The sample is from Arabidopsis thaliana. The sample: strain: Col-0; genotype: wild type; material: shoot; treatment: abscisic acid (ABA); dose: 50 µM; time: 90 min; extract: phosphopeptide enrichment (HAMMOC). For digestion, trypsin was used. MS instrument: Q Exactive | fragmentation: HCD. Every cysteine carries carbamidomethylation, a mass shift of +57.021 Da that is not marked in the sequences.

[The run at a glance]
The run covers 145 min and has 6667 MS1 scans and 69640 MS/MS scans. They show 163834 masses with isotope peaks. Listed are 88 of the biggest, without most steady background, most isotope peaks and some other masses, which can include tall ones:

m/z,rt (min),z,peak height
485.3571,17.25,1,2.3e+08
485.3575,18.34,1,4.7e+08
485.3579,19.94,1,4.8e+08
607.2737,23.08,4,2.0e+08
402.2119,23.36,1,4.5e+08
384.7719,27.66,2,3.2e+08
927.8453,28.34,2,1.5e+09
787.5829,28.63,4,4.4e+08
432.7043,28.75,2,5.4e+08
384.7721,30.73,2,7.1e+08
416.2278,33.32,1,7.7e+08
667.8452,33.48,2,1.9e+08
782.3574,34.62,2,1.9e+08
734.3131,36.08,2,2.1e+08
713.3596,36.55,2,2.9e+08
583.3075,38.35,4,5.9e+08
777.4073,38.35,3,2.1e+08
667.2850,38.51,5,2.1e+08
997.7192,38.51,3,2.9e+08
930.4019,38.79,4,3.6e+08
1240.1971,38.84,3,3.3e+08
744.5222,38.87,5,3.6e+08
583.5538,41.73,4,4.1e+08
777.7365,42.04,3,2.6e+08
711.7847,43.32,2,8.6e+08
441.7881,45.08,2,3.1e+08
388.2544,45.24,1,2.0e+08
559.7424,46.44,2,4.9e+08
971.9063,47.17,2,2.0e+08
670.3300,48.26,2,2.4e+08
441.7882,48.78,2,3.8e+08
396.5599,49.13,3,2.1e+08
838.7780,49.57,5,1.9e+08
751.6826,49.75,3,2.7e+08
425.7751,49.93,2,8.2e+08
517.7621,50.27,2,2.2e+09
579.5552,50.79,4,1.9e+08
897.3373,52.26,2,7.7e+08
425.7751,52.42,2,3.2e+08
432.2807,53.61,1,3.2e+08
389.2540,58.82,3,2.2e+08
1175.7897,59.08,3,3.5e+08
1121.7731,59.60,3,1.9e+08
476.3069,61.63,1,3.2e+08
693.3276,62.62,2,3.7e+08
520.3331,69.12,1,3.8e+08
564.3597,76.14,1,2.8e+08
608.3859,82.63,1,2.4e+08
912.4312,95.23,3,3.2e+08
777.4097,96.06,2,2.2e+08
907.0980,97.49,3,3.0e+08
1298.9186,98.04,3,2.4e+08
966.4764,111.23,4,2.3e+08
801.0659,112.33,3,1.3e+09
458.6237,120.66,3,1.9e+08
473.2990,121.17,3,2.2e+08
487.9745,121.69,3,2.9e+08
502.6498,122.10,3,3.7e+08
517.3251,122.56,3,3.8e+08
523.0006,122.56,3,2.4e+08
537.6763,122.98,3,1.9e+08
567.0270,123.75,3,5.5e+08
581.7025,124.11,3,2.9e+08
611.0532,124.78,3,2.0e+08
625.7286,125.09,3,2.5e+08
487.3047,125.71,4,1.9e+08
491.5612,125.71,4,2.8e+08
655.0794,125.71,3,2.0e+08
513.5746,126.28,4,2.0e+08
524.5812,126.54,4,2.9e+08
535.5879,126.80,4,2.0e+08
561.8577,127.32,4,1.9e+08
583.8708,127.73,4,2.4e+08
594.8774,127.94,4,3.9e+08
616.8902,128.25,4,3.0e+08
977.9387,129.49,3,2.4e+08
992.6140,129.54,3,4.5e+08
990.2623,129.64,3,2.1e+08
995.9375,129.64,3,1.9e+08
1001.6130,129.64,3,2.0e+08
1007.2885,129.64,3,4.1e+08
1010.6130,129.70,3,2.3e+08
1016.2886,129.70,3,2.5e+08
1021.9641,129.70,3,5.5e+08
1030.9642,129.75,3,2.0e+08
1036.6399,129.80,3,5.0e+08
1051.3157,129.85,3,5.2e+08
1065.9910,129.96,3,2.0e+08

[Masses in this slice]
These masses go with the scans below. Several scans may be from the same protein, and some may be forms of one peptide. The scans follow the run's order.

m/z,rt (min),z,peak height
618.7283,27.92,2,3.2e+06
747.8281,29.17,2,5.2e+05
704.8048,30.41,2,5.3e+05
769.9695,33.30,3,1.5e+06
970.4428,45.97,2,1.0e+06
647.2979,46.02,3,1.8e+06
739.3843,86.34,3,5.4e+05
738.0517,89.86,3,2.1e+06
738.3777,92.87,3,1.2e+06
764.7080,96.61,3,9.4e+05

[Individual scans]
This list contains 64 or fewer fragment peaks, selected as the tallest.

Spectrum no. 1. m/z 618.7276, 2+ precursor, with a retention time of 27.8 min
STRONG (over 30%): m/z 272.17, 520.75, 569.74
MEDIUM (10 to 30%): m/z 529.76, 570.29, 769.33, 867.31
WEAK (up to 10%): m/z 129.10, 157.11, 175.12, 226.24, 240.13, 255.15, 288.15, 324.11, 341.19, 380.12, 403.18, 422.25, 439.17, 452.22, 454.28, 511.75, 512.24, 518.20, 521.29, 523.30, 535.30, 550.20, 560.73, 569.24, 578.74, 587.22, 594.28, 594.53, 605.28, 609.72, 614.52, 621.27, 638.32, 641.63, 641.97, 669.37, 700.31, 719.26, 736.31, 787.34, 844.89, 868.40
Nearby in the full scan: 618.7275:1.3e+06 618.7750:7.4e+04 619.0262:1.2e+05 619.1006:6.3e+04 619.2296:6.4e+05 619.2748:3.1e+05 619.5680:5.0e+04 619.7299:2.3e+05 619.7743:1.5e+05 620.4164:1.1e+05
Best candidate: RMDDS[Phospho]LS[Phospho]PR
ID confidence: firm
From: Serine/arginine-rich splicing factor RS2Z33 (RS2Z33, Q8VYA5)
Fragment annotation: 157.11 y1-18 | 175.12 y1 | 255.15 y2-17 | 272.17 y2 | 288.15 b2 | 341.19 y3-98 | 403.18 b3 | 439.17 y3 | 454.28 y4-98 | 518.20 b4 | 569.74 prec-98^2+ | 587.22 b5-98 | 609.72 prec-18^2+ | 621.27 y5-98 | 700.31 b6-98 | 719.26 y5 | 867.31 b7-98

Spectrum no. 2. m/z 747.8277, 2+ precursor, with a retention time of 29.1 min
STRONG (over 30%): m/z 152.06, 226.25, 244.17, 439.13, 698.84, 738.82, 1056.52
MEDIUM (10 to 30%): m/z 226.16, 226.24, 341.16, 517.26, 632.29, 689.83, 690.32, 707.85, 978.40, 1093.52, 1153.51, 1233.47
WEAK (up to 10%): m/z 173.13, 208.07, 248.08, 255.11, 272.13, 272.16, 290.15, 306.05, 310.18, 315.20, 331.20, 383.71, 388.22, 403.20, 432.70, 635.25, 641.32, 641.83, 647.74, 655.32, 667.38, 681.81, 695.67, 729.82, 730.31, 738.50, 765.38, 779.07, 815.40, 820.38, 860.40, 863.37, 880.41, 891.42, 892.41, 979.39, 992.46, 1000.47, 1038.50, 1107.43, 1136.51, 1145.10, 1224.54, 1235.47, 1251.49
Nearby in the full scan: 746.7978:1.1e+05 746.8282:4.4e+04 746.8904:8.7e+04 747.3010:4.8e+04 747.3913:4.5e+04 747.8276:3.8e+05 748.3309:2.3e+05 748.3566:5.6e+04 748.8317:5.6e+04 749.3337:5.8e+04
Best candidate: DRS[Phospho]PVLDDEGSPK
ID confidence: firm
From: Serine/arginine-rich splicing factor RS2Z33 (RS2Z33, Q8VYA5)
Fragment annotation: 226.16 y2-18 | 244.17 y2 | 255.11 b2-17 | 272.13 b2 | 331.20 y3 | 341.16 b3-98 | 388.22 y4 | 439.13 b3 | 517.26 y5 | 632.29 y6 | 635.25 b5 | 641.32 y12-98^2+ | 641.83 y12-98^2+ isotope | 681.81 y12-17^2+ | 690.32 y12^2+ | 698.84 prec-98^2+ | 738.82 prec-18^2+ | 765.38 b7-98 | 860.40 y8 | 863.37 b7 | 880.41 b8-98 | 978.40 b8 | 1038.50 y10-18 | 1056.52 y10 | 1107.43 b9 | 1153.51 b11-98 | 1233.47 b11-18 | 1251.49 b11

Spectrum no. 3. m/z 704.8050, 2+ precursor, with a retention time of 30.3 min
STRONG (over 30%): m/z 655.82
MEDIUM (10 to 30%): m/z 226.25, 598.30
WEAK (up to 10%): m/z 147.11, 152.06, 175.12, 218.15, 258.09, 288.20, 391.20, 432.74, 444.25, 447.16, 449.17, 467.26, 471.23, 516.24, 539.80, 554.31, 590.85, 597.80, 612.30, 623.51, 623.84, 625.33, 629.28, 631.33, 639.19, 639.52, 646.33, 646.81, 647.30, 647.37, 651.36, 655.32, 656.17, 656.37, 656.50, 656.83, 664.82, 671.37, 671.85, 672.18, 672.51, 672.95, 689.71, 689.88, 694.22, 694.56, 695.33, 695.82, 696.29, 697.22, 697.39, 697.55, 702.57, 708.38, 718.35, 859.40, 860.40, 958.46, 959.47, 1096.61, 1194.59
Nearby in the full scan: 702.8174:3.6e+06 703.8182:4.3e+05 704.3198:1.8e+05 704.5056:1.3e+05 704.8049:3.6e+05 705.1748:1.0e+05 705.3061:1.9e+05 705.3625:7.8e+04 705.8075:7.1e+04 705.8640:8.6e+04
Best candidate: DFDS[Phospho]RGPPPGAGR
ID confidence: firm
From: Serine/arginine-rich splicing factor RS2Z33 (RS2Z33, Q8VYA5)
Fragment annotation: 175.12 y1 | 432.74 y9^2+ | 467.26 y10-98^2+ | 516.24 y10^2+ | 554.31 y6 | 598.30 y12-98^2+ | 651.36 y7 | 655.82 prec-98^2+ | 696.29 prec-17^2+ | 708.38 y8

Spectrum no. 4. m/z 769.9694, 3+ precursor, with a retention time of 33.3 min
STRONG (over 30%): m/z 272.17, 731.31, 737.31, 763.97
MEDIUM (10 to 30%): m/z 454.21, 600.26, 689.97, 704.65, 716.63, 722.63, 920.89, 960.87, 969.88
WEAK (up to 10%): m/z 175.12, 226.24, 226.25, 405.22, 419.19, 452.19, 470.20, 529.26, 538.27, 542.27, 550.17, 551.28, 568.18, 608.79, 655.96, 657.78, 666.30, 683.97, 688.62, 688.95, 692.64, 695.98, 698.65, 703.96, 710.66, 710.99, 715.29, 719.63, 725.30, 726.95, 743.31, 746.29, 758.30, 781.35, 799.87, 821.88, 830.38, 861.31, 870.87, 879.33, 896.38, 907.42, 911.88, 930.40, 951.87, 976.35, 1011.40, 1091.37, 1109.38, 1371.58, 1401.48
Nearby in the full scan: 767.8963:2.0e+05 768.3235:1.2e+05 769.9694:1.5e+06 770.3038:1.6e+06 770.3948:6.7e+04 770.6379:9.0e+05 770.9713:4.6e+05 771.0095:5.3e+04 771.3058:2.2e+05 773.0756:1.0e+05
Best candidate: EDRS[Phospho]PVDDDYEPNRTS[Phospho]PR
ID confidence: good
From: Serine/arginine-rich splicing factor RS2Z33 (RS2Z33, Q8VYA5)
Fragment annotation: 175.12 y1 | 272.17 y2 | 405.22 y7-98^2+ | 454.21 y7^2+ | 470.20 b4-98 | 550.17 b4-18 | 551.28 y9-98^2+ | 568.18 b4 | 600.26 y9^2+ | 608.79 y10-98^2+ | 657.78 y10^2+ | 666.30 y11-98^2+ | 688.62 y16^3+ | 688.95 y16^3+ isotope | 715.29 y11^2+ | 726.95 y17^3+ | 737.31 prec-98^3+ | 746.29 b6-18 | 763.97 prec-18^3+ | 781.35 b7-98 | 821.88 y14-98^2+ | 861.31 b7-18 | 870.87 y14^2+ | 879.33 b7 | 896.38 b8-98 | 907.42 y7 | 969.88 b16-98^2+ | 976.35 b8-18 | 1011.40 b9-98 | 1091.37 b9-18 | 1109.38 b9 | 1401.48 b11

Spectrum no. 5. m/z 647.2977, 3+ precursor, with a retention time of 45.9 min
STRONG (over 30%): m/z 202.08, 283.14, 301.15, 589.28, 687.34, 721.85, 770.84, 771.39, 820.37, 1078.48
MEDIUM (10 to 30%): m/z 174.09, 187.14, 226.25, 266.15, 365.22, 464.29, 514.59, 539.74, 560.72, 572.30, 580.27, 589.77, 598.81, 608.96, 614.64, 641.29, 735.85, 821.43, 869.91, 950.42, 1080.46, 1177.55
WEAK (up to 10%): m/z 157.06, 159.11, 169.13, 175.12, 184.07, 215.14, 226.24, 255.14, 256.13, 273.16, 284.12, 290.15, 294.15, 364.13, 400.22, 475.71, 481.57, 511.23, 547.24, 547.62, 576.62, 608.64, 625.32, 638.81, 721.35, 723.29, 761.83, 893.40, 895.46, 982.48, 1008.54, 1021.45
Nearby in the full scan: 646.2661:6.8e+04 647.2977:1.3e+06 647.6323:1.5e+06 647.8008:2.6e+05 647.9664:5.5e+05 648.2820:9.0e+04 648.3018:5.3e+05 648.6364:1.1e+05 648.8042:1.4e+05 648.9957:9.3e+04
Best candidate: NSVVS[Phospho]PVVGAGGDSSKEDR
ID confidence: firm
From: Serine/arginine-rich splicing factor RS2Z33 (RS2Z33, Q8VYA5)
Fragment annotation: 174.09 a2 | 175.12 y1 | 184.07 b2-18 | 202.08 b2 | 273.16 a3 | 283.14 b3-18 | 284.12 b3-17 | 290.15 y2 | 301.15 b3 | 364.13 VS[Phospho]P internal | 400.22 b4 | 475.71 y9^2+ | 511.23 y10^2+ | 539.74 y11^2+ | 580.27 y12-18^2+ | 589.28 y12^2+ | 614.64 prec-98^3+ | 638.81 y13^2+ | 641.29 prec-18^3+ | 687.34 y14^2+ | 721.35 y6 | 721.85 y15-98^2+ | 761.83 y15-18^2+ | 770.84 y15^2+ | 771.39 y16-98^2+ | 820.37 y16^2+ | 869.91 y17^2+ | 893.40 y8 | 950.42 y9 | 1021.45 y10 | 1078.48 y11 | 1177.55 y12

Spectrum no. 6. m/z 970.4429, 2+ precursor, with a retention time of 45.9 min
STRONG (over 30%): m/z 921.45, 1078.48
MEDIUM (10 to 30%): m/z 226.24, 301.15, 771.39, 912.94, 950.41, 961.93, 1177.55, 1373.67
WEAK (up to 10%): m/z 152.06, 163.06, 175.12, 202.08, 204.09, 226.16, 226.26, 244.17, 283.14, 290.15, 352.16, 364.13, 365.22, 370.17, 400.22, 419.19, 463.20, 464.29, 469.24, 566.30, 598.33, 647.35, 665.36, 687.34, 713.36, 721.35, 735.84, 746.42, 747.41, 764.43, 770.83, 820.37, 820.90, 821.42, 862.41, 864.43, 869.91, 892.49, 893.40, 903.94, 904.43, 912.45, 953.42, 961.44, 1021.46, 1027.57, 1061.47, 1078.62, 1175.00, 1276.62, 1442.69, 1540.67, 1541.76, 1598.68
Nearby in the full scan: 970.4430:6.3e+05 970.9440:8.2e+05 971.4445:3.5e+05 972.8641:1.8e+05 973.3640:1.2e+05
Same neutral mass as scan 5, at another charge and at about the same time. The peaks in common include scan 5's y9, y10, y11, y12, y14^2+, y15^2+, y16^2+ and y17^2+.
Best candidate: NSVVS[Phospho]PVVGAGGDSSKEDR
ID confidence: firm
From: Serine/arginine-rich splicing factor RS2Z33 (RS2Z33, Q8VYA5)
Fragment annotation: 175.12 y1 | 202.08 b2 | 283.14 b3-18 | 290.15 y2 | 301.15 b3 | 364.13 VS[Phospho]P internal | 400.22 b4 | 419.19 y3 | 463.20 VVS[Phospho]P internal | 469.24 b5-98 | 566.30 b6-98 | 665.36 b7-98 | 687.34 y14^2+ | 721.35 y6 | 764.43 b8-98 | 770.83 y15^2+ | 771.39 y16-98^2+ | 820.37 y16^2+ | 862.41 b8 | 864.43 y18-98^2+ | 869.91 y17^2+ | 892.49 b10-98 | 893.40 y8 | 921.45 prec-98^2+ | 950.41 y9 | 961.44 prec-18^2+ | 961.93 prec-17^2+ | 1021.46 y10 | 1078.48 y11 | 1177.55 y12 | 1276.62 y13 | 1373.67 y14 | 1442.69 y15-98 | 1540.67 y15 | 1541.76 y16-98

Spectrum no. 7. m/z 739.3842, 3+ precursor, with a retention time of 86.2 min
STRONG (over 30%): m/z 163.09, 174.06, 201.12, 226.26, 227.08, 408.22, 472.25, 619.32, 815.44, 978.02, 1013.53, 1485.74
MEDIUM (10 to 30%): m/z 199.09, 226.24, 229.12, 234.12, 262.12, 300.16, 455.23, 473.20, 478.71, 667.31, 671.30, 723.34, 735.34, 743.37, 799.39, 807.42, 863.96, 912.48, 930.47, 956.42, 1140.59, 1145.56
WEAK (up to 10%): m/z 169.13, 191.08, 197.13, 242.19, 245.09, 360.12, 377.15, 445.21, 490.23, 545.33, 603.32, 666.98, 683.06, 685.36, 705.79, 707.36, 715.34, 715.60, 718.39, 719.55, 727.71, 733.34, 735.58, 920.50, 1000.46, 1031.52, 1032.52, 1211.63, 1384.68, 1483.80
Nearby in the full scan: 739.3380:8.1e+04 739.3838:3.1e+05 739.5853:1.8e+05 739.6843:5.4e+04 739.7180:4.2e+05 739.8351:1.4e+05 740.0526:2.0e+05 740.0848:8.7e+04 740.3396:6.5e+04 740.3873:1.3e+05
Best candidate: W[Trp->Kynurenin]ADIIKPGSVNTDPVFPNNK
ID confidence: good
From: Photosystem I chlorophyll a/b-binding protein 2, chloroplastic (LHCA2, Q9SYW8)
Fragment annotation: 163.09 a1 | 169.13 PV-28 internal | 197.13 PV internal | 201.12 DI-28 internal | 229.12 DI internal | 234.12 a2 | 242.19 IK internal | 262.12 b2 | 300.16 ADI internal | 377.15 b3 | 408.22 y7^2+ | 455.23 y4-17 | 472.25 y4 | 490.23 b4 | 603.32 b5 | 619.32 y5 | 718.39 y6 | 743.37 y14^2+ | 807.42 y15^2+ | 815.44 y7 | 863.96 y16^2+ | 912.48 b17-18^2+ | 920.50 y17^2+ | 930.47 y8 | 978.02 y18^2+ | 1013.53 y19^2+ | 1031.52 y9 | 1145.56 y10 | 1384.68 b13-17 | 1485.74 y14

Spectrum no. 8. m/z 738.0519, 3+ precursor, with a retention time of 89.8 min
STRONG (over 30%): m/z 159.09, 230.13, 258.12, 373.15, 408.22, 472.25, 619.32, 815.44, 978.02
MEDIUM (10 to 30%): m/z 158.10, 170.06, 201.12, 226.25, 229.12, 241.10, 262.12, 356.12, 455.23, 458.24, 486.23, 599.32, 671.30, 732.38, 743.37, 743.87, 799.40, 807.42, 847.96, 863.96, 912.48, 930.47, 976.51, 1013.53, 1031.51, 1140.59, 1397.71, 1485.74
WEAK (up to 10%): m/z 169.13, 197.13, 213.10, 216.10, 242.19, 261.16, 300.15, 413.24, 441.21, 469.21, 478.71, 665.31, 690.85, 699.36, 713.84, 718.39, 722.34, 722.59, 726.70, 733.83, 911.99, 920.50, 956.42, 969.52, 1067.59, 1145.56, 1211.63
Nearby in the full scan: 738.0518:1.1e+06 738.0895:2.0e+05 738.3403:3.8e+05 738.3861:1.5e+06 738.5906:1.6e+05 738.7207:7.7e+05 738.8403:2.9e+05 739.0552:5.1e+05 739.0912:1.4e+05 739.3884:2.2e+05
Against scan 7, the neutral mass is about 4.00 Da lighter. Shared peaks include that scan's y10, y14, y14^2+, y15^2+, y16^2+, y17^2+, y18^2+ and y19^2+. Shifted by that mass: that scan's b2 to 258.12, b3 to 373.15, b4 to 486.23, b5 to 599.32.
Best candidate: WADIIKPGSVNTDPVFPNNK
ID confidence: firm
From: Photosystem I chlorophyll a/b-binding protein 2, chloroplastic (LHCA2, Q9SYW8)
Fragment annotation: 159.09 imm W | 169.13 PV-28 internal | 197.13 PV internal | 201.12 DI-28 internal | 216.10 NT internal | 229.12 DI internal | 230.13 a2 | 242.19 IK internal | 258.12 b2 | 261.16 y2 | 300.15 ADI internal | 373.15 b3 | 408.22 y7^2+ | 413.24 ADII internal | 455.23 y4-17 | 458.24 a4 | 472.25 y4 | 486.23 b4 | 599.32 b5 | 619.32 y5 | 690.85 b13-17^2+ | 699.36 b13^2+ | 718.39 y6 | 732.38 prec-17^3+ | 743.37 y14^2+ | 743.87 y14^2+ isotope | 807.42 y15^2+ | 815.44 y7 | 863.96 y16^2+ | 911.99 y17-17^2+ | 920.50 y17^2+ | 930.47 y8 | 978.02 y18^2+ | 1013.53 y19^2+ | 1031.51 y9 | 1067.59 b10 | 1145.56 y10 | 1397.71 b13 | 1485.74 y14

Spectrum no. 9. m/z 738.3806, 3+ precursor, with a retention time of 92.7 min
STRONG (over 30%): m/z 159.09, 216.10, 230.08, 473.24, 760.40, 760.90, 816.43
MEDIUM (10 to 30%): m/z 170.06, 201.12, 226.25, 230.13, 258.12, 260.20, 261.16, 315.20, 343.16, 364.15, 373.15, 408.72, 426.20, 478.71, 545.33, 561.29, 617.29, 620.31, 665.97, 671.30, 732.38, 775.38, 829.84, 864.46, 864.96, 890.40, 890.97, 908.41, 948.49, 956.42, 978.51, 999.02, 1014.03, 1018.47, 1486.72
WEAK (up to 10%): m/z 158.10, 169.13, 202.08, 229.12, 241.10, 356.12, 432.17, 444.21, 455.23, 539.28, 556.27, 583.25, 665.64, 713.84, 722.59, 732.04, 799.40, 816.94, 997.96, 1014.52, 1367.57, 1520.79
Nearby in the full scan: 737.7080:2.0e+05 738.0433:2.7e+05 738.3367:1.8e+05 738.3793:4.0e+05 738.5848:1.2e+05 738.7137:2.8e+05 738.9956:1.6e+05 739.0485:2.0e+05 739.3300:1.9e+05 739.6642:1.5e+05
Relative to scan 8, the neutral mass is about 0.99 Da heavier. The peaks in common include scan 8's b2, b3 and y2. Moved by the same mass, divided by the ion's charge: scan 8's y4 to 473.24, y5 to 620.31, y7 to 816.43, y7^2+ to 408.72, y14 to 1486.72.
Best candidate: WADIIKPGSVNTDPVFPN[Deamidated]NK
ID confidence: good
From: Photosystem I chlorophyll a/b-binding protein 2, chloroplastic (LHCA2, Q9SYW8)
Fragment annotation: 159.09 imm W | 230.13 a2 | 258.12 b2 | 261.16 y2 | 373.15 b3 | 408.72 y7^2+ | 455.23 y4-18 | 473.24 y4 | 556.27 PVFPN[Deamidated] internal | 620.31 y5 | 732.38 prec-18^3+ | 799.40 y7-17 | 816.43 y7 | 864.46 y16^2+ | 864.96 y16^2+ isotope | 978.51 y18^2+ | 1014.03 y19^2+ | 1486.72 y14

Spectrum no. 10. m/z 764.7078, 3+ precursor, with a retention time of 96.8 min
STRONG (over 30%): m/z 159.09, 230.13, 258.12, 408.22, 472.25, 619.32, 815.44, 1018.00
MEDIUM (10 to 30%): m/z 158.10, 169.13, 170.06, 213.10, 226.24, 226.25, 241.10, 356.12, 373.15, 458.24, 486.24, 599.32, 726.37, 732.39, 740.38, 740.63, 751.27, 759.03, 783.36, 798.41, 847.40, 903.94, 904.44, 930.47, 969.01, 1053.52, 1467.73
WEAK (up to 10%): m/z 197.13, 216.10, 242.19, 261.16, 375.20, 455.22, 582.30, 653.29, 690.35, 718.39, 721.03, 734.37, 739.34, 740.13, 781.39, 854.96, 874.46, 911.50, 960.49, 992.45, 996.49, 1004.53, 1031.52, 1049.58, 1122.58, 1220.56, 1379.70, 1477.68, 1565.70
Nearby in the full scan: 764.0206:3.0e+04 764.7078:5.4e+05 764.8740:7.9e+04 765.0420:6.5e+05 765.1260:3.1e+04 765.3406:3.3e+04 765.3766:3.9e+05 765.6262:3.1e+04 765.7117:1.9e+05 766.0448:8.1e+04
Relative to scan 8, the neutral mass is about 79.97 Da heavier. Recurring here: scan 8's y2, y4, y5, y6, y7, y7^2+, y8 and y9. Shifted by that mass, divided by the ion's charge: scan 8's b13 to 1477.68, b13^2+ to 739.34, y14 to 1565.70, y14^2+ to 783.36, y15^2+ to 847.40.
Best candidate: WADIIKPGS[Phospho]VNTDPVFPNNK
ID confidence: firm
From: Photosystem I chlorophyll a/b-binding protein 2, chloroplastic (LHCA2, Q9SYW8)
Fragment annotation: 159.09 imm W | 169.13 PV-28 internal | 197.13 PV internal | 216.10 NT internal | 230.13 a2 | 242.19 IK internal | 258.12 b2 | 261.16 y2 | 373.15 b3 | 375.20 y3 | 408.22 y7^2+ | 455.22 y4-17 | 458.24 a4 | 472.25 y4 | 486.24 b4 | 599.32 b5 | 619.32 y5 | 690.35 b13-98^2+ | 718.39 y6 | 734.37 y14-98^2+ | 739.34 b13^2+ | 759.03 prec-17^3+ | 783.36 y14^2+ | 798.41 y7-17 | 815.44 y7 | 847.40 y15^2+ | 854.96 y16-98^2+ | 903.94 y16^2+ | 904.44 y16^2+ isotope | 911.50 y17-98^2+ | 930.47 y8 | 969.01 y18-98^2+ | 1004.53 y19-98^2+ | 1018.00 y18^2+ | 1031.52 y9 | 1049.58 b10-98 | 1053.52 y19^2+ | 1379.70 b13-98 | 1467.73 y14-98 | 1477.68 b13 | 1565.70 y14

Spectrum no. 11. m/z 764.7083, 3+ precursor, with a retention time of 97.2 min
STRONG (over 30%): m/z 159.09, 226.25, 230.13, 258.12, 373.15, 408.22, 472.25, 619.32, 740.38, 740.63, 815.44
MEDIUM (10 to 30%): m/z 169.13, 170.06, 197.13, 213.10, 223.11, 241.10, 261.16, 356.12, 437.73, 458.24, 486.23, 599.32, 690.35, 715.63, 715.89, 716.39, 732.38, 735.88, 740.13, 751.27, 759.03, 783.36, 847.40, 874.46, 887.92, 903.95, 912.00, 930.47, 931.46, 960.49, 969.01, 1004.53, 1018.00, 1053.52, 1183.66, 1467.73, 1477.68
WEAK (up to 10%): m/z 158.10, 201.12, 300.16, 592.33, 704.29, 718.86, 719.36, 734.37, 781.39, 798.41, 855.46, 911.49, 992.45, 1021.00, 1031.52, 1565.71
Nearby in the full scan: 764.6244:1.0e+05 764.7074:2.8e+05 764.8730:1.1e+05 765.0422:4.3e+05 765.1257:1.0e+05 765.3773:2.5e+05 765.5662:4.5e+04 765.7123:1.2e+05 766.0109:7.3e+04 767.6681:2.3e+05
Same precursor as scan 10 and at about the same time. Recurring here: that scan's y8, y9, y14, y14^2+, y15^2+, y16^2+, y18^2+ and y19^2+.
Best candidate: WADIIKPGS[Phospho]VNTDPVFPNNK
ID confidence: firm
From: Photosystem I chlorophyll a/b-binding protein 2, chloroplastic (LHCA2, Q9SYW8)
Fragment annotation: 159.09 imm W | 169.13 PV-28 internal | 197.13 PV internal | 230.13 a2 | 258.12 b2 | 261.16 y2 | 300.16 ADI internal | 373.15 b3 | 408.22 y7^2+ | 458.24 a4 | 472.25 y4 | 486.23 b4 | 599.32 b5 | 619.32 y5 | 690.35 b13-98^2+ | 734.37 y14-98^2+ | 759.03 prec-17^3+ | 783.36 y14^2+ | 798.41 y7-17 | 815.44 y7 | 847.40 y15^2+ | 903.95 y16^2+ | 911.49 y17-98^2+ | 930.47 y8 | 960.49 y17^2+ | 969.01 y18-98^2+ | 1004.53 y19-98^2+ | 1018.00 y18^2+ | 1031.52 y9 | 1053.52 y19^2+ | 1467.73 y14-98 | 1477.68 b13 | 1565.71 y14

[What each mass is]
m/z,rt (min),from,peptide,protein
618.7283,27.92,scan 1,RMDDS[Phospho]LS[Phospho]PR,RS2Z33
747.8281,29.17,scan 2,DRS[Phospho]PVLDDEGSPK,RS2Z33
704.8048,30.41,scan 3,DFDS[Phospho]RGPPPGAGR,RS2Z33
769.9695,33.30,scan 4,EDRS[Phospho]PVDDDYEPNRTS[Phospho]PR,RS2Z33
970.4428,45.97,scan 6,NSVVS[Phospho]PVVGAGGDSSKEDR,RS2Z33
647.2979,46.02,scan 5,NSVVS[Phospho]PVVGAGGDSSKEDR,RS2Z33
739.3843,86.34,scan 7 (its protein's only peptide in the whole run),W[Trp->Kynurenin]ADIIKPGSVNTDPVFPNNK,LHCA2 (rests on one peptide)
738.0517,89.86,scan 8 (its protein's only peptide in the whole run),WADIIKPGSVNTDPVFPNNK,LHCA2 (rests on one peptide)
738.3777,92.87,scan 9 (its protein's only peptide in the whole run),WADIIKPGSVNTDPVFPN[Deamidated]NK,LHCA2 (rests on one peptide)
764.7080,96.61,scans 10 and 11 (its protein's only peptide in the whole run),WADIIKPGS[Phospho]VNTDPVFPNNK,LHCA2 (rests on one peptide)

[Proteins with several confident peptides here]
- Scans 1, 2, 3, 4, 5 and 6: 5 peptides of Serine/arginine-rich splicing factor RS2Z33 (RS2Z33, Q8VYA5). These scans cover residues 88-100, 198-206, 209-221 and 252-285 of its 290 residues.